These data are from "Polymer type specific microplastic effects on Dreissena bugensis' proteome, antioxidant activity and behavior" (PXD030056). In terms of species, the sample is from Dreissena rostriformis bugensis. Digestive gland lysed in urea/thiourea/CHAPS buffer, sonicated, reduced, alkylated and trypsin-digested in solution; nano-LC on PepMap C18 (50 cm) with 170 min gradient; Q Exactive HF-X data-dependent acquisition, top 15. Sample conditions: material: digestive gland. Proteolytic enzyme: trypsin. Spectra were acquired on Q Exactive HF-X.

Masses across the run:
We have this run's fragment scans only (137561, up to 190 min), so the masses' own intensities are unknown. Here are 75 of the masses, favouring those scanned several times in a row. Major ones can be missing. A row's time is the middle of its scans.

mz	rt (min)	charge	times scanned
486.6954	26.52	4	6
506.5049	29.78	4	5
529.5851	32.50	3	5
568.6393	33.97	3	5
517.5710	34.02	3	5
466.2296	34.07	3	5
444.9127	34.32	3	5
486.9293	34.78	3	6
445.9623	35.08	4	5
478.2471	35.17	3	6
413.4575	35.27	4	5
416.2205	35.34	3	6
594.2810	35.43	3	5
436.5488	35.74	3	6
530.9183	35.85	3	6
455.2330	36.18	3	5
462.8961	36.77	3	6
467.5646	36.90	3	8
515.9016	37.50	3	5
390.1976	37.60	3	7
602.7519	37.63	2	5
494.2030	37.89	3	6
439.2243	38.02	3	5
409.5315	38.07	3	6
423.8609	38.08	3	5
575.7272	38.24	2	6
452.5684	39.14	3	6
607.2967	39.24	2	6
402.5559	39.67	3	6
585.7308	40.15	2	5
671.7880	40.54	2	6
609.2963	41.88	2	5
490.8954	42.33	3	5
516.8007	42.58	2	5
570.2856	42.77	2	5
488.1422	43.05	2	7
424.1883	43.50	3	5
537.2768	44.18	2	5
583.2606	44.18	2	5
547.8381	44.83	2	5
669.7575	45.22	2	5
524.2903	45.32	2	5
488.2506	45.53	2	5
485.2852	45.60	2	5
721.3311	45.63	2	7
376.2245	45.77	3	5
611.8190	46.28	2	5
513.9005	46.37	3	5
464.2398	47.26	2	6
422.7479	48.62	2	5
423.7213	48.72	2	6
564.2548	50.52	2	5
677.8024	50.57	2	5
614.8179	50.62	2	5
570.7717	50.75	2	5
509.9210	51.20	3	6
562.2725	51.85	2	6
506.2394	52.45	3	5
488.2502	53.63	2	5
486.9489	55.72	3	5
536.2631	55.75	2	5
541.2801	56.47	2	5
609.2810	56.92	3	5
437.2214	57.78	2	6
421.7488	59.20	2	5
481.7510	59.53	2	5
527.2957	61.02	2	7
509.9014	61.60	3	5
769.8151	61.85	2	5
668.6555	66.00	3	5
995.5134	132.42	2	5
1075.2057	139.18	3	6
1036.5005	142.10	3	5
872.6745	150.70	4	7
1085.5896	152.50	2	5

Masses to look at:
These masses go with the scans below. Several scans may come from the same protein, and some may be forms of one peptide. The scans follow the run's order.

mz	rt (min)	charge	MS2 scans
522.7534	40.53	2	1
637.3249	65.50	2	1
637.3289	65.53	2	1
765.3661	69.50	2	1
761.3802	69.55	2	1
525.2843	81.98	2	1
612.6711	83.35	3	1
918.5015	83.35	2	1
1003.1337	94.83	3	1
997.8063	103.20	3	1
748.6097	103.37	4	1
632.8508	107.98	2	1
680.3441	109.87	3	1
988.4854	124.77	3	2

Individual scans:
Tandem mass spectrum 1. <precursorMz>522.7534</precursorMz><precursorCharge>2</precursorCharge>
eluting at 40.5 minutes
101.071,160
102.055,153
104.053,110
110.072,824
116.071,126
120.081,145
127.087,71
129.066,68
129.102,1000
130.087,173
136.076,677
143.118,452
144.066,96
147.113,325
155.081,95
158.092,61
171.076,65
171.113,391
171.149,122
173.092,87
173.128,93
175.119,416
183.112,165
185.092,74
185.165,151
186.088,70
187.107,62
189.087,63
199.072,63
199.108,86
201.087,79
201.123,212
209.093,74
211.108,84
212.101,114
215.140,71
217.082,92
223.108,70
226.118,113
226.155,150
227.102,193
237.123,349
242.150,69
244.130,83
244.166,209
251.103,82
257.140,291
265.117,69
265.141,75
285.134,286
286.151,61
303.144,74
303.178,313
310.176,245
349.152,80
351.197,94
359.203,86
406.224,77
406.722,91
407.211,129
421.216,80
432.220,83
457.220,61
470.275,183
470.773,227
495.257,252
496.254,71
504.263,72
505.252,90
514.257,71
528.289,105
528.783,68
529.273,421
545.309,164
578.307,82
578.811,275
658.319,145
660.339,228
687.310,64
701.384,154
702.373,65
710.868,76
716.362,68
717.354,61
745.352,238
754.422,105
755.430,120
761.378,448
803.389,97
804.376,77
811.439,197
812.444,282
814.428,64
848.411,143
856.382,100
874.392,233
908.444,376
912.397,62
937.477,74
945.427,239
Fragment ions: 147.113 is y1 | 310.176 is y2 | 495.257 is y4 | 658.319 is y5 | 745.352 is y6 | 874.392 is y7 | 945.427 is y8 | 171.113 is b2 | 129.102 is y1-H2O | 130.087 is y1-NH3 | 856.382 is y7-H2O | 143.118 is a2 | 349.152 is int. YGQ | 101.071 is imm Q | 102.055 is imm E | 136.076 is imm Y
Plausible peptides:
1) VAESYGQYK | confident
Protein: V-type proton ATPase subunit (DPMN_193103, A0A9D4B7X2, Dreissena polymorpha)

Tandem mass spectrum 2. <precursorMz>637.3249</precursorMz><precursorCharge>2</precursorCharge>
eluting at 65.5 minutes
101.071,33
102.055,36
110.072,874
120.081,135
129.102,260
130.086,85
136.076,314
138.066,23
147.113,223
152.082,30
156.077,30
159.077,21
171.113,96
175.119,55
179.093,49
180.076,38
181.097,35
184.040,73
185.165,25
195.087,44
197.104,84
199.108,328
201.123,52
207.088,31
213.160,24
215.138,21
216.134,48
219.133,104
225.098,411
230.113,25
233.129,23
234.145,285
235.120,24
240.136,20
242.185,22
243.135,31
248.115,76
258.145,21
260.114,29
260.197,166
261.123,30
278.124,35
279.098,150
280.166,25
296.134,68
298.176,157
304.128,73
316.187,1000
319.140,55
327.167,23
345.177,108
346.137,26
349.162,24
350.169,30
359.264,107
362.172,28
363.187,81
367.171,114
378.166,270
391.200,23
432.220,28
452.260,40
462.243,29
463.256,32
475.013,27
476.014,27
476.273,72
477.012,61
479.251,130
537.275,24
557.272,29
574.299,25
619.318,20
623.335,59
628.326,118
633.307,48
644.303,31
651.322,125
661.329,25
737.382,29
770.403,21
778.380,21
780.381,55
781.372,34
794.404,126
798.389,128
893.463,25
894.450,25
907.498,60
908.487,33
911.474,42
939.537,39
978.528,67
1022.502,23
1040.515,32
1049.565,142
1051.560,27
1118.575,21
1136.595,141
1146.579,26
Fragment ions: 147.113 is y1 | 234.145 is y2 | 363.187 is y3 | 476.273 is y4 | 623.335 is y5 | 737.382 is y6 | 794.404 is y7 | 978.528 is y9 | 1049.565 is y10 | 1136.595 is y11 | 225.098 is b2 | 296.134 is b3 | 367.171 is b4 | 537.275 is b6 | 651.322 is b7 | 798.389 is b8 | 911.474 is b9 | 1040.515 is b10 | 129.102 is y1-H2O | 130.086 is y1-NH3 | 216.134 is y2-H2O | 345.177 is y3-H2O | 1118.575 is y11-H2O | 207.088 is b2-H2O | 278.124 is b3-H2O | 349.162 is b4-H2O | 462.243 is b5-H2O | 633.307 is b7-H2O | 780.381 is b8-H2O | 893.463 is b9-H2O | 894.450 is b9-NH3 | 1022.502 is b10-H2O | 197.104 is a2 | 628.326 is prec-H2O^2 | 159.077 is int. SA | 171.113 is int. IG | 215.138 is int. LE-CO | 230.113 is int. SAA | 243.135 is int. LE | 319.140 is int. GNF | 102.055 is imm E | 110.072 is imm H | 120.081 is imm F
Plausible peptides:
1) HSAAIGNFLESK | fairly confident
Protein: L-dopachrome isomerase (DPMN_014726, A0A9D4S3R0, Dreissena polymorpha)

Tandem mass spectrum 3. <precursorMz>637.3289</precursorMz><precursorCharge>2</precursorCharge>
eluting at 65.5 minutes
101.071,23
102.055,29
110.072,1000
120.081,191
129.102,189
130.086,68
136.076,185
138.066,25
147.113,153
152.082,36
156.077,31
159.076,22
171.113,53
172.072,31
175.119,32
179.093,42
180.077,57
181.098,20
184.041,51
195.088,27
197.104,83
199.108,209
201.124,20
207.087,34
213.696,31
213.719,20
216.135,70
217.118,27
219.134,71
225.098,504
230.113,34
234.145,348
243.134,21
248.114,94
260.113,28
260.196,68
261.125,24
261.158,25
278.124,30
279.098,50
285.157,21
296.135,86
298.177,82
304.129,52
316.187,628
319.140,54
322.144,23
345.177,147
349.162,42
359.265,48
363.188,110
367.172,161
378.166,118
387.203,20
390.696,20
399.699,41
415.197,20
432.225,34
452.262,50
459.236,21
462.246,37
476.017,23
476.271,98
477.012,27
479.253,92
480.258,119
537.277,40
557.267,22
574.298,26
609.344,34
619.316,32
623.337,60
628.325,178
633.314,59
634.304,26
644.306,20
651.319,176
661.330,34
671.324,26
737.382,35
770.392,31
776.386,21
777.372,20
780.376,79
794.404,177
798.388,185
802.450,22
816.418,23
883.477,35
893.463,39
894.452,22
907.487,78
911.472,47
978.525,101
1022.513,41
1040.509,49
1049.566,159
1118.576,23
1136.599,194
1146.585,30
The same precursor as scan 2 and at about the same time. Recurring here: scan 2's y3, y4, y5, y6, y7, y9, y10 and y11.
Fragment ions: 147.113 is y1 | 234.145 is y2 | 363.188 is y3 | 476.271 is y4 | 623.337 is y5 | 737.382 is y6 | 794.404 is y7 | 907.487 is y8 | 978.525 is y9 | 1049.566 is y10 | 1136.599 is y11 | 225.098 is b2 | 296.135 is b3 | 367.172 is b4 | 480.258 is b5 | 537.277 is b6 | 651.319 is b7 | 798.388 is b8 | 399.699 is b8^2 | 911.472 is b9 | 1040.509 is b10 | 129.102 is y1-H2O | 130.086 is y1-NH3 | 216.135 is y2-H2O | 217.118 is y2-NH3 | 345.177 is y3-H2O | 776.386 is y7-H2O | 777.372 is y7-NH3 | 1118.576 is y11-H2O | 207.087 is b2-H2O | 278.124 is b3-H2O | 349.162 is b4-H2O | 462.246 is b5-H2O | 633.314 is b7-H2O | 780.376 is b8-H2O | 390.696 is b8-H2O^2 | 893.463 is b9-H2O | 894.452 is b9-NH3 | 1022.513 is b10-H2O | 197.104 is a2 | 452.262 is a5 | 770.392 is a8 | 883.477 is a9 | 628.325 is prec-H2O^2 | 159.076 is int. SA | 171.113 is int. IG | 172.072 is int. GN | 230.113 is int. SAA | 243.134 is int. LE | 261.158 is int. FL | 285.157 is int. IGN | 319.140 is int. GNF | 432.225 is int. IGNF | 102.055 is imm E | 110.072 is imm H | 120.081 is imm F
Plausible peptides:
1) HSAAIGNFLESK | confident
Protein: L-dopachrome isomerase (DPMN_014726, A0A9D4S3R0, Dreissena polymorpha)

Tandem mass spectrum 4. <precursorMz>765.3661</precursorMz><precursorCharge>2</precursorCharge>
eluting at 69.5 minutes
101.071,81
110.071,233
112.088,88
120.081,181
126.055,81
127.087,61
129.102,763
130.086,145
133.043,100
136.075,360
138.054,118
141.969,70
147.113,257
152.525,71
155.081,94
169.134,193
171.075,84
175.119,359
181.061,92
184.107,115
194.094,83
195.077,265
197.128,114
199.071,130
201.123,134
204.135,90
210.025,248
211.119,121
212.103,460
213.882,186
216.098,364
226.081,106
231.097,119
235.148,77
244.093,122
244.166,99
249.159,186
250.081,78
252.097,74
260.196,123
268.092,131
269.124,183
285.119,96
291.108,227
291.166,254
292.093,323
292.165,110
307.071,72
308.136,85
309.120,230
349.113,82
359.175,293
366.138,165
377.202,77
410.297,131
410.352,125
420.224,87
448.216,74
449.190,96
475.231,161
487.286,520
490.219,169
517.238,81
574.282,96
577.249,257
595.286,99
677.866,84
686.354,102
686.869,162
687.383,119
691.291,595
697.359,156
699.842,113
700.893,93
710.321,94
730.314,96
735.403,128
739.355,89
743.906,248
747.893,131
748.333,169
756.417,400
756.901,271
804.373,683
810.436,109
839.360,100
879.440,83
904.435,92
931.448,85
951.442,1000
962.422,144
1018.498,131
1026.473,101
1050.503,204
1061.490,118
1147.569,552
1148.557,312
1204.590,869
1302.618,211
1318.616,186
Fragment ions: 175.119 is y1 | 449.190 is y3 | 577.249 is y4 | 691.291 is y5 | 804.373 is y6 | 951.442 is y7 | 1050.503 is y8 | 1147.569 is y9 | 574.282 is y9^2 | 1204.590 is y10 | 1318.616 is y11 | 212.103 is b2 | 517.238 is y8-NH3^2 | 699.842 is y12-NH3^2 | 194.094 is b2-H2O | 195.077 is b2-NH3 | 308.136 is b3-H2O | 309.120 is b3-NH3 | 366.138 is b4-NH3 | 184.107 is a2 | 269.124 is int. PNG | 101.071 is imm Q | 112.088 is imm R-NH3 | 120.081 is imm F | 133.043 is imm C(cam)
Plausible peptides:
1) NPNGPVFLNQNC[+57.0215]R | confident
Protein: Uncharacterized protein (DPMN_036521, A0A9D4MBN9, Dreissena polymorpha)

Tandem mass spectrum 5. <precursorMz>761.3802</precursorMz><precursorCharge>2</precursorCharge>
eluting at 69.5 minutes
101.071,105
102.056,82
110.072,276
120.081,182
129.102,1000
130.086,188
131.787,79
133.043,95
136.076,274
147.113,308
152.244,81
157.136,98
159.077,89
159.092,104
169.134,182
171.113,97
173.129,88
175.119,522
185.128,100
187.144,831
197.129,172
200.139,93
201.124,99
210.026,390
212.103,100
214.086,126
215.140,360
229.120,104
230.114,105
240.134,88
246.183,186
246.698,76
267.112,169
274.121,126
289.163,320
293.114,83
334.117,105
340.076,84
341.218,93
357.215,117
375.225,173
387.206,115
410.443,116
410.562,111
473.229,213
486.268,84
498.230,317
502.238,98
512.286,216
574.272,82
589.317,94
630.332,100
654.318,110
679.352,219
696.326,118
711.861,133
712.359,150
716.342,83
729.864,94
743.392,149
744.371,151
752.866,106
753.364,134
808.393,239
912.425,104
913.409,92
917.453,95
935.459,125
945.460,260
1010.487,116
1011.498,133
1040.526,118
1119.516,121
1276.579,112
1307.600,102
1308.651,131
Fragment ions: 147.113 is y1 | 246.183 is y2 | 375.225 is y3 | 512.286 is y4 | 935.459 is y7 | 654.318 is y10^2 | 215.140 is b2 | 1010.487 is b8 | 574.272 is b9^2 | 1276.579 is b10 | 129.102 is y1-H2O | 130.086 is y1-NH3 | 357.215 is y3-H2O | 917.453 is y7-H2O | 197.129 is b2-H2O | 187.144 is a2 | 752.866 is prec-NH3^2 | 102.056 is imm E | 110.072 is imm H | 120.081 is imm F | 753.364 is prec-NH3^2 13C | 1011.498 is b8 13C
Plausible peptides:
1) TLEDKFFEHEVK | confident
Protein: V-type proton ATPase subunit (DPMN_193103, A0A9D4B7X2, Dreissena polymorpha)

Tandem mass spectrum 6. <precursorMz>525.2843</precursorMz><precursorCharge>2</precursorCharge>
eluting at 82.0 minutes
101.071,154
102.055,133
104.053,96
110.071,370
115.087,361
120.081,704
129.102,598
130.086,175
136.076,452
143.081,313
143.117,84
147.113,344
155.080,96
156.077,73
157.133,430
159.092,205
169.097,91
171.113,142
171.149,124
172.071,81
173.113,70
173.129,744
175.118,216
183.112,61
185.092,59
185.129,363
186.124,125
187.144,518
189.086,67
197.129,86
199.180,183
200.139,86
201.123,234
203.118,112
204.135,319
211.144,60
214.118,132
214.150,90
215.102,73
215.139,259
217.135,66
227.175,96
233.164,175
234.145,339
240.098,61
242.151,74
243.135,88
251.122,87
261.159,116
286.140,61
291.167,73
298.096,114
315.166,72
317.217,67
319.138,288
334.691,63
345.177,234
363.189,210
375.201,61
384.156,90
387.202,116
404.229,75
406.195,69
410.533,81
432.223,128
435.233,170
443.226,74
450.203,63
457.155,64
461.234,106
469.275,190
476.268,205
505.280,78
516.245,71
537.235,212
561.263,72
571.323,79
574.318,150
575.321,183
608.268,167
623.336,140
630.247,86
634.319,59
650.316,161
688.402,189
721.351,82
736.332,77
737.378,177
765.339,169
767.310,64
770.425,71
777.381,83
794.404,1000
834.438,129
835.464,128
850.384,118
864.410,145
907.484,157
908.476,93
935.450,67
Against scan 2, this peptide measures about 224.08 Da lighter. Shared peaks include scan 2's y1, y2, y3, y4, y5, y6 and y7.
Fragment ions: 147.113 is y1 | 234.145 is y2 | 363.189 is y3 | 476.268 is y4 | 623.336 is y5 | 737.378 is y6 | 794.404 is y7 | 907.484 is y8 | 143.081 is b2 | 129.102 is y1-H2O | 130.086 is y1-NH3 | 345.177 is y3-H2O | 777.381 is y7-NH3 | 115.087 is a2 | 242.151 is int. AIG | 319.138 is int. GNF | 375.201 is int. NFL | 432.223 is int. IGNF | 102.055 is imm E | 120.081 is imm F
Plausible peptides:
1) AAIGNFLESK | confident
Protein: L-dopachrome isomerase (DPMN_014726, A0A9D4S3R0, Dreissena polymorpha)

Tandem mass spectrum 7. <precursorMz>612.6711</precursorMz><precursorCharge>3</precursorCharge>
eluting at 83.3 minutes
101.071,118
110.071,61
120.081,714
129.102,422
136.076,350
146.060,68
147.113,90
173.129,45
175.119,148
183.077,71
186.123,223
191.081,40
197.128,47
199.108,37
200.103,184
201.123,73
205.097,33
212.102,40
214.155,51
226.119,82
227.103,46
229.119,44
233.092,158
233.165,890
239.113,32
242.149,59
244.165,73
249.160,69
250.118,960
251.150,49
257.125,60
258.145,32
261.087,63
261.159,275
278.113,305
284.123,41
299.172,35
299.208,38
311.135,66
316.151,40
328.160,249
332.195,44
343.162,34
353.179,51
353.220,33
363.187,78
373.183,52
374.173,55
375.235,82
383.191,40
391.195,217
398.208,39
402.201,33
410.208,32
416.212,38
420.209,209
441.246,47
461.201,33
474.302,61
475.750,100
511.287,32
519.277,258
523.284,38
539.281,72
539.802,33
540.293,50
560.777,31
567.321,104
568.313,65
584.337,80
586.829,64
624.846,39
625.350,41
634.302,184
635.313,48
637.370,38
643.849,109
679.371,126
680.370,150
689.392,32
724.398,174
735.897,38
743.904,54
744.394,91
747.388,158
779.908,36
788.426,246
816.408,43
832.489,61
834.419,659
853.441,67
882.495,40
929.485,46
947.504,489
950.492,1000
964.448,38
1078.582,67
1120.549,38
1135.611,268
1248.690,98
Fragment ions: 175.119 is y1 | 375.235 is y3 | 474.302 is y4 | 637.370 is y5 | 724.398 is y6 | 853.441 is y7 | 950.492 is y8 | 475.750 is y8^2 | 1078.582 is y9 | 539.802 is y9^2 | 1135.611 is y10 | 568.313 is y10^2 | 1248.690 is y11 | 624.846 is y11^2 | 788.426 is y14^2 | 261.159 is b2 | 332.195 is b3 | 680.370 is y12-NH3^2 | 743.904 is y13-H2O^2 | 744.394 is y13-NH3^2 | 779.908 is y14-NH3^2 | 233.165 is a2 | 299.172 is int. QLG | 299.208 is int. LGK | 328.160 is int. AQQ | 441.246 is int. IAQQ | 101.071 is imm Q | 120.081 is imm F | 136.076 is imm Y | 625.350 is y11^2 13C
Plausible peptides:
1) FIAQQLGKPESYVTVR | confident
Protein: L-dopachrome isomerase (DPMN_014726, A0A9D4S3R0, Dreissena polymorpha)

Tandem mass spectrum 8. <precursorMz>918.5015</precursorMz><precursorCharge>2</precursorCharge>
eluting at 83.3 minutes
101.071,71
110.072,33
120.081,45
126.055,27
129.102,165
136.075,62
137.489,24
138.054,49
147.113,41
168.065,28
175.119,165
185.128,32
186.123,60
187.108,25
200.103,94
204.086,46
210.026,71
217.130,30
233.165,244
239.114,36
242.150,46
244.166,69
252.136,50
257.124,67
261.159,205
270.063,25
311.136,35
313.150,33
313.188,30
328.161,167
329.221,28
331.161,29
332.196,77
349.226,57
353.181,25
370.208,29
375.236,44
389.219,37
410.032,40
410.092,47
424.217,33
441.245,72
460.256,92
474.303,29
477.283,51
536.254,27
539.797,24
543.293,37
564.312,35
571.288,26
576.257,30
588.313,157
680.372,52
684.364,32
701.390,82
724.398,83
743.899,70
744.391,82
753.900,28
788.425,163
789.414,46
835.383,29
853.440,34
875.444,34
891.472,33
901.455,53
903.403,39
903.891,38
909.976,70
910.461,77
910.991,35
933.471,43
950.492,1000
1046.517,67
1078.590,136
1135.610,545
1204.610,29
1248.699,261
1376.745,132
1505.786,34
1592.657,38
Same neutral mass as scan 7, in a different charge state and at about the same time. Recurring here: scan 7's y6, y7, y8, y9, y9^2, y10, y11 and y14^2.
Fragment ions: 175.119 is y1 | 375.236 is y3 | 474.303 is y4 | 724.398 is y6 | 853.440 is y7 | 950.492 is y8 | 1078.590 is y9 | 539.797 is y9^2 | 1135.610 is y10 | 1248.699 is y11 | 1376.745 is y12 | 788.425 is y14^2 | 261.159 is b2 | 332.196 is b3 | 460.256 is b4 | 588.313 is b5 | 701.390 is b6 | 933.471 is y8-NH3 | 680.372 is y12-NH3^2 | 743.899 is y13-H2O^2 | 744.391 is y13-NH3^2 | 571.288 is b5-NH3 | 684.364 is b6-NH3 | 233.165 is a2 | 185.128 is int. IA | 186.123 is int. GK | 200.103 is int. AQ | 242.150 is int. QL | 257.124 is int. QQ | 313.188 is int. IAQ | 328.161 is int. AQQ | 370.208 is int. QQL | 441.245 is int. IAQQ | 101.071 is imm Q | 120.081 is imm F | 136.075 is imm Y
Plausible peptides:
1) FIAQQLGKPESYVTVR | confident
Protein: L-dopachrome isomerase (DPMN_014726, A0A9D4S3R0, Dreissena polymorpha)

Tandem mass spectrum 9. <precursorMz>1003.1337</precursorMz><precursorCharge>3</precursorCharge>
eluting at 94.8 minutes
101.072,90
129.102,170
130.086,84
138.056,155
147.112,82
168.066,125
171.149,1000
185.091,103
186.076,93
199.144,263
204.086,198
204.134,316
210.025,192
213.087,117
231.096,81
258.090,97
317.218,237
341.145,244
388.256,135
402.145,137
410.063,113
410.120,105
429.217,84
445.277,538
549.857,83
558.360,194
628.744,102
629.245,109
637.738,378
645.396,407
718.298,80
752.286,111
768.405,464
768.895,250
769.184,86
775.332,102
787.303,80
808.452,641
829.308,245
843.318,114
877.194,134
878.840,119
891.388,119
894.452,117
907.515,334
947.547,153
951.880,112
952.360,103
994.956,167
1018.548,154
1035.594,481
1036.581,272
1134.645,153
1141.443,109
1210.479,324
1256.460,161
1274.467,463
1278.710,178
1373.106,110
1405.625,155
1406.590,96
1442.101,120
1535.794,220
Fragment ions: 147.112 is y1 | 204.134 is y2 | 317.218 is y3 | 388.256 is y4 | 445.277 is y5 | 558.360 is y6 | 645.396 is y7 | 808.452 is y8 | 907.515 is y9 | 1035.594 is y10 | 1134.645 is y11 | 1278.710 is y13 | 1535.794 is y15 | 768.405 is y15^2 | 199.144 is b2 | 129.102 is y1-H2O | 130.086 is y1-NH3 | 1018.548 is y10-NH3 | 171.149 is a2 | 185.091 is int. PD-CO | 213.087 is int. PD | 258.090 is int. PC[+57.0215] | 341.145 is int. PDQ | 402.145 is int. PC[+57.0215]GS | 101.072 is imm Q
Plausible peptides:
1) VVPDQM[+15.9949]MSHGGTTDPC[+57.0215]GSVQVYSIGALGK | tentative
2) VVPDQMM[+15.9949]SHGGTTDPC[+57.0215]GSVQVYSIGALGK | tentative
Protein: L-dopachrome isomerase (DPMN_014726, A0A9D4S3R0, Dreissena polymorpha)

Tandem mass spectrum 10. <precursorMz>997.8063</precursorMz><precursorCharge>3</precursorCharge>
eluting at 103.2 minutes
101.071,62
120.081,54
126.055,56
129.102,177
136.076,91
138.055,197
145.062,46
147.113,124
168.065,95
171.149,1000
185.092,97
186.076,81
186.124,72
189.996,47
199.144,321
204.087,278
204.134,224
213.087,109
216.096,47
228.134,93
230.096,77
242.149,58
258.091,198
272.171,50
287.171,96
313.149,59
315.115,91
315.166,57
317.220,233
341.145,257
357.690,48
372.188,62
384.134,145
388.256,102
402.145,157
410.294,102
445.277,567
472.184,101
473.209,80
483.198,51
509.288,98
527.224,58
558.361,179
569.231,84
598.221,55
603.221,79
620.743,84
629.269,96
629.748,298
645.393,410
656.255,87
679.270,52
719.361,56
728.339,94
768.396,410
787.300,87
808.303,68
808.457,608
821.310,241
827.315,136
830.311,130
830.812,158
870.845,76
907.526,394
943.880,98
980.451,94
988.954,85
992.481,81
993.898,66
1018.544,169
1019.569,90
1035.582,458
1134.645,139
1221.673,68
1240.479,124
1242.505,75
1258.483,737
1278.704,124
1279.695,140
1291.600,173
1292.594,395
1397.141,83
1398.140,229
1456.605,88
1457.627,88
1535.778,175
Fragment ions: 147.113 is y1 | 204.134 is y2 | 317.220 is y3 | 388.256 is y4 | 445.277 is y5 | 558.361 is y6 | 645.393 is y7 | 808.457 is y8 | 907.526 is y9 | 1035.582 is y10 | 1134.645 is y11 | 1221.673 is y12 | 1278.704 is y13 | 1535.778 is y15 | 768.396 is y15^2 | 1397.141 is y27^2 | 199.144 is b2 | 129.102 is y1-H2O | 186.124 is y2-H2O | 509.288 is y10-H2O^2 | 171.149 is a2 | 145.062 is int. GS | 185.092 is int. PD-CO | 213.087 is int. PD | 216.096 is int. GGT | 228.134 is int. VQ | 230.096 is int. PC[+57.0215]-CO | 242.149 is int. IGA | 258.091 is int. PC[+57.0215] | 315.115 is int. PC[+57.0215]G | 315.166 is int. SVQ | 341.145 is int. PDQ | 372.188 is int. GSVQ | 402.145 is int. PC[+57.0215]GS | 472.184 is int. PDQM | 629.269 is int. PC[+57.0215]GSVQ | 101.071 is imm Q | 136.076 is imm Y
Plausible peptides:
1) VVPDQMMSHGGTTDPC[+57.0215]GSVQVYSIGALGK | confident
Protein: L-dopachrome isomerase (DPMN_014726, A0A9D4S3R0, Dreissena polymorpha)

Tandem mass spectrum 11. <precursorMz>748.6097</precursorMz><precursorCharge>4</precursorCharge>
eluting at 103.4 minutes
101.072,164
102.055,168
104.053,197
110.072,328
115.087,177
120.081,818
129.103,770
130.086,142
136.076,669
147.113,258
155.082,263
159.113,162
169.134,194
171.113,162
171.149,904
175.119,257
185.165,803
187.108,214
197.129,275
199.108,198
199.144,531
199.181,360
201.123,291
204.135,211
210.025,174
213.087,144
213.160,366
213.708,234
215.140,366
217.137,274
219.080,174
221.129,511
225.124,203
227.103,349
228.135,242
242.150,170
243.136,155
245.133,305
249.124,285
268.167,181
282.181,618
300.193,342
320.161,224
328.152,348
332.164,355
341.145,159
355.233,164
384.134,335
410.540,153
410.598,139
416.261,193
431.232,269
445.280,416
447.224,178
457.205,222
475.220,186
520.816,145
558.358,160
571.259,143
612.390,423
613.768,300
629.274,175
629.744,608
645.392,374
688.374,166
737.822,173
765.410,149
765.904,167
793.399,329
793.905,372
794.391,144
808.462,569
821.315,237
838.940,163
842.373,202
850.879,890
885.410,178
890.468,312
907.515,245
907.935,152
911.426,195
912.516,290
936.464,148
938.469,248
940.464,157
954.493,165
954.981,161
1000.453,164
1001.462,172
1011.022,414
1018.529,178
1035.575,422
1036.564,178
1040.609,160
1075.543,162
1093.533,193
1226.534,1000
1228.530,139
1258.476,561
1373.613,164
The same neutral mass as scan 10, in a different charge state and at about the same time. The peaks in common include scan 10's y1, y2, y5, y6, y7, y8, y9 and y10.
Fragment ions: 147.113 is y1 | 204.135 is y2 | 159.113 is y3^2 | 445.280 is y5 | 558.358 is y6 | 645.392 is y7 | 808.462 is y8 | 907.515 is y9 | 1035.575 is y10 | 199.144 is b2 | 129.103 is y1-H2O | 130.086 is y1-NH3 | 187.108 is y2-NH3 | 300.193 is y3-NH3 | 171.149 is a2 | 242.150 is int. IGA | 341.145 is int. PDQ | 355.233 is int. IGAL | 629.274 is int. PC[+57.0215]GSVQ | 101.072 is imm Q | 104.053 is imm M | 110.072 is imm H | 136.076 is imm Y
Plausible peptides:
1) VVPDQMMSHGGTTDPC[+57.0215]GSVQVYSIGALGK | fairly confident
Protein: L-dopachrome isomerase (DPMN_014726, A0A9D4S3R0, Dreissena polymorpha)

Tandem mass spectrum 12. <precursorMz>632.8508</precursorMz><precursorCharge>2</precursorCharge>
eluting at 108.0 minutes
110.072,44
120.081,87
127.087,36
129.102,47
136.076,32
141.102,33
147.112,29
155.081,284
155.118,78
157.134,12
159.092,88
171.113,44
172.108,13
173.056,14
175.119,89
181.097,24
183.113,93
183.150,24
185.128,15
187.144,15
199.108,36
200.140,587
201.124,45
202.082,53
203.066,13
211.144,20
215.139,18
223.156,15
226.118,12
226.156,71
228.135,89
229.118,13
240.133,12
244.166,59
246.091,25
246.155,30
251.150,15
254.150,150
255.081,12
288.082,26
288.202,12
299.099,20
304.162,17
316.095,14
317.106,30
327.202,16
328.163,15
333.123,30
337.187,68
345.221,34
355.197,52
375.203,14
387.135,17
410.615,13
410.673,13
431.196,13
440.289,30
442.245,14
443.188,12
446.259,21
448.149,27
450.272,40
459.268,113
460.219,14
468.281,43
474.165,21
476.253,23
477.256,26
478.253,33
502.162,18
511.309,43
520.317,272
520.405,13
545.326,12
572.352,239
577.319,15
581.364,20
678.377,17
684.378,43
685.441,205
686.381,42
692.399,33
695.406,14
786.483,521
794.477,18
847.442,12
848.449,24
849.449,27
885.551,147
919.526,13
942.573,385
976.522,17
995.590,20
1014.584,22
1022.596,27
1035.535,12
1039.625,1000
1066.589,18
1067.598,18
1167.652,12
Fragment ions: 147.112 is y1 | 244.166 is y2 | 446.259 is y4 | 545.326 is y5 | 692.399 is y6 | 919.526 is y8 | 1066.589 is y9 | 1167.652 is y10 | 199.108 is b2 | 460.219 is b4 | 129.102 is y1-H2O | 226.156 is y2-H2O | 327.202 is y3-H2O | 181.097 is b2-H2O | 328.163 is b3-H2O | 443.188 is b4-NH3 | 171.113 is a2 | 120.081 is imm F | 1067.598 is y9 13C
Plausible peptides:
1) PTFNIFVTTPK | fairly confident
Protein: L-dopachrome isomerase (DPMN_014726, A0A9D4S3R0, Dreissena polymorpha)

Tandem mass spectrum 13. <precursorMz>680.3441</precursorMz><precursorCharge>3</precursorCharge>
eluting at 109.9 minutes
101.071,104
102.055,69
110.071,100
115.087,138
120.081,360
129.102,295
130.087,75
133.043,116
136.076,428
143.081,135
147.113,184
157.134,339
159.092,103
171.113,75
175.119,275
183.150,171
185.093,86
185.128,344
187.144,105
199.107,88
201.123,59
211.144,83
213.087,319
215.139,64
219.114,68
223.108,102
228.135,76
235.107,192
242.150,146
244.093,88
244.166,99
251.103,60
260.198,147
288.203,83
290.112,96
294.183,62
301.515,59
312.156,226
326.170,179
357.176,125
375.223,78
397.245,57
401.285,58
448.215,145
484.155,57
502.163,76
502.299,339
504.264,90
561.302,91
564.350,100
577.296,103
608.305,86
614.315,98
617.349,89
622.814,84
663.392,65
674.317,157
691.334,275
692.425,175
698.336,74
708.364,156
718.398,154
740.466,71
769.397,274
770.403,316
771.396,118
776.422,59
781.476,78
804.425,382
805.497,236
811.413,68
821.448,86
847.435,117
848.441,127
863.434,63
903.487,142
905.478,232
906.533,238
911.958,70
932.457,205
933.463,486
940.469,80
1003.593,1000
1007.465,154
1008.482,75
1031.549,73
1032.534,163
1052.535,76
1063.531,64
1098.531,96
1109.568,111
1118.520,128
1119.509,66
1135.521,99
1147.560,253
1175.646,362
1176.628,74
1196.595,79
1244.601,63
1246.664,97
Fragment ions: 147.113 is y1 | 260.198 is y2 | 375.223 is y3 | 504.264 is y4 | 617.349 is y5 | 718.398 is y6 | 847.435 is y7 | 1007.465 is y8 | 1135.521 is y9 | 577.296 is b5 | 691.334 is b6 | 804.425 is b7 | 903.487 is b8 | 1031.549 is b9 | 129.102 is y1-H2O | 130.087 is y1-NH3 | 1118.520 is y9-NH3 | 674.317 is b6-NH3 | 776.422 is a7 | 101.071 is imm Q | 102.055 is imm E | 133.043 is imm C(cam) | 136.076 is imm Y | 848.441 is y7 13C
Plausible peptides:
1) KGDYLNLVQC[+57.0215]ETLEDLK isolated at M+1 | confident
Protein: V-type proton ATPase subunit (DPMN_193103, A0A9D4B7X2, Dreissena polymorpha)

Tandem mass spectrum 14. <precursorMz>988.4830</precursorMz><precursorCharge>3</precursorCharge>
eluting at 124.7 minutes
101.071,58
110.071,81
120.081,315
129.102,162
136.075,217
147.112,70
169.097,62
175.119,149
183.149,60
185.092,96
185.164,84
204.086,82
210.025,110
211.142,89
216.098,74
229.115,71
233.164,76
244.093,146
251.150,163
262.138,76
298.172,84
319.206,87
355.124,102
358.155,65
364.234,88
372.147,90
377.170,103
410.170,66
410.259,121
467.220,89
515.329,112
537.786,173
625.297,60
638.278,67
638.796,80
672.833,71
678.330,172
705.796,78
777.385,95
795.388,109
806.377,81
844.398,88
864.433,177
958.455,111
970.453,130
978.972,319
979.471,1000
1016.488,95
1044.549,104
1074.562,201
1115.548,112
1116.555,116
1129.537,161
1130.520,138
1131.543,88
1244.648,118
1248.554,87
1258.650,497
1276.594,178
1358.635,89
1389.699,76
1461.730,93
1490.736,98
Fragment ions: 147.112 is y1 | 262.138 is y2 | 377.170 is y3 | 678.330 is y6 | 777.385 is y7 | 864.433 is y8 | 1074.562 is y10 | 537.786 is y10^2 | 1258.650 is y12 | 251.150 is b2 | 364.234 is b3 | 795.388 is b7 | 958.455 is b8 | 1129.537 is b10 | 1276.594 is b11 | 638.796 is b11^2 | 1389.699 is b12 | 129.102 is y1-H2O | 844.398 is b15-NH3^2 | 101.071 is imm Q | 110.071 is imm H | 120.081 is imm F | 136.075 is imm Y
Plausible peptides:
1) LHLQSTDYGNFLAN[+0.9840]EPSPLSVSTIDDK isolated at M+1 | leaning
2) LHLQSTDYGNFLANEPSPLSVSTIDDK isolated at M+2 | doubtful
Protein: V-type proton ATPase subunit (DPMN_193103, A0A9D4B7X2, Dreissena polymorpha)

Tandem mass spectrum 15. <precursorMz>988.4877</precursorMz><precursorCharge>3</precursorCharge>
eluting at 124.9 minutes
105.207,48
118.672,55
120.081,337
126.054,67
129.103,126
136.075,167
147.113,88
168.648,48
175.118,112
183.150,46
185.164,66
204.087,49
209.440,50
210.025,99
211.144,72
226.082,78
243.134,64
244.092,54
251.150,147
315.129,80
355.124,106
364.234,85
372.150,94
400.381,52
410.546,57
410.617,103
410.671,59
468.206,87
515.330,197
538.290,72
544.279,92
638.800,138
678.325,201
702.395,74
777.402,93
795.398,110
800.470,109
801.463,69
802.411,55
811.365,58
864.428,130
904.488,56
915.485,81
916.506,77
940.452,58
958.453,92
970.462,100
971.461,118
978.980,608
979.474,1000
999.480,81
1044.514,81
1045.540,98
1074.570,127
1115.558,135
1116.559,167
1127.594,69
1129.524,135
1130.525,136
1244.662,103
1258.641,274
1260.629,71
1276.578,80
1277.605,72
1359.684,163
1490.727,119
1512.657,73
Fragment ions: 147.113 is y1 | 678.325 is y6 | 777.402 is y7 | 864.428 is y8 | 1074.570 is y10 | 1258.641 is y12 | 251.150 is b2 | 364.234 is b3 | 795.398 is b7 | 958.453 is b8 | 1129.524 is b10 | 638.800 is b11^2 | 129.103 is y1-H2O | 940.452 is b8-H2O | 315.129 is int. ANE | 120.081 is imm F | 136.075 is imm Y | 1130.525 is b10 13C
Plausible peptides:
1) LHLQSTDYGNFLANEPSPLSVSTIDDK isolated at M+2 | leaning
2) LHLQSTDYGNFLAN[+0.9840]EPSPLSVSTIDDK isolated at M+1 | doubtful
Protein: V-type proton ATPase subunit (DPMN_193103, A0A9D4B7X2, Dreissena polymorpha)

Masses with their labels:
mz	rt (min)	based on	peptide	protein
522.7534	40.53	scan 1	VAESYGQYK	V-type proton ATPase subunit (A0A9D4B7X2)
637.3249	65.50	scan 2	HSAAIGNFLESK	L-dopachrome isomerase (A0A9D4S3R0)
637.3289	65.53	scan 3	HSAAIGNFLESK	L-dopachrome isomerase (A0A9D4S3R0)
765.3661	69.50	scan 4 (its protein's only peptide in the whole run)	NPNGPVFLNQNC[+57.0215]R	Uncharacterized protein (A0A9D4MBN9) (rests on one peptide)
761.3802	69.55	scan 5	TLEDKFFEHEVK	V-type proton ATPase subunit (A0A9D4B7X2)
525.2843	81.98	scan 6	AAIGNFLESK	L-dopachrome isomerase (A0A9D4S3R0)
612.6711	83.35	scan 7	FIAQQLGKPESYVTVR	L-dopachrome isomerase (A0A9D4S3R0)
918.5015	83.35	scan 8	FIAQQLGKPESYVTVR	L-dopachrome isomerase (A0A9D4S3R0)
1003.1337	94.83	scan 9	VVPDQM[+15.9949]MSHGGTTDPC[+57.0215]GSVQVYSIGALGK (site uncertain)	L-dopachrome isomerase (A0A9D4S3R0)
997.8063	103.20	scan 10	VVPDQMMSHGGTTDPC[+57.0215]GSVQVYSIGALGK	L-dopachrome isomerase (A0A9D4S3R0)
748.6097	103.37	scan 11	VVPDQMMSHGGTTDPC[+57.0215]GSVQVYSIGALGK	L-dopachrome isomerase (A0A9D4S3R0)
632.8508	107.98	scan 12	PTFNIFVTTPK	L-dopachrome isomerase (A0A9D4S3R0)
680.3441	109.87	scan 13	KGDYLNLVQC[+57.0215]ETLEDLK isolated at M+1	V-type proton ATPase subunit (A0A9D4B7X2)
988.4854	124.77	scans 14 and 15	LHLQSTDYGNFLANEPSPLSVSTIDDK isolated at M+2 (uncertain)	V-type proton ATPase subunit (A0A9D4B7X2)

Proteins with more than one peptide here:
- Scans 1, 5, 13, 14 and 15: 4 peptides of V-type proton ATPase subunit (DPMN_193103, A0A9D4B7X2, Dreissena polymorpha). These scans cover residues 30-73, 267-275 and 289-300 of its 351 residues.
- Scans 2, 3, 6, 7, 8, 9, 10, 11 and 12: 5 peptides of L-dopachrome isomerase (DPMN_014726, A0A9D4S3R0, Dreissena polymorpha). These scans cover residues 2-12, 26-70 and 75-86 of its 114 residues.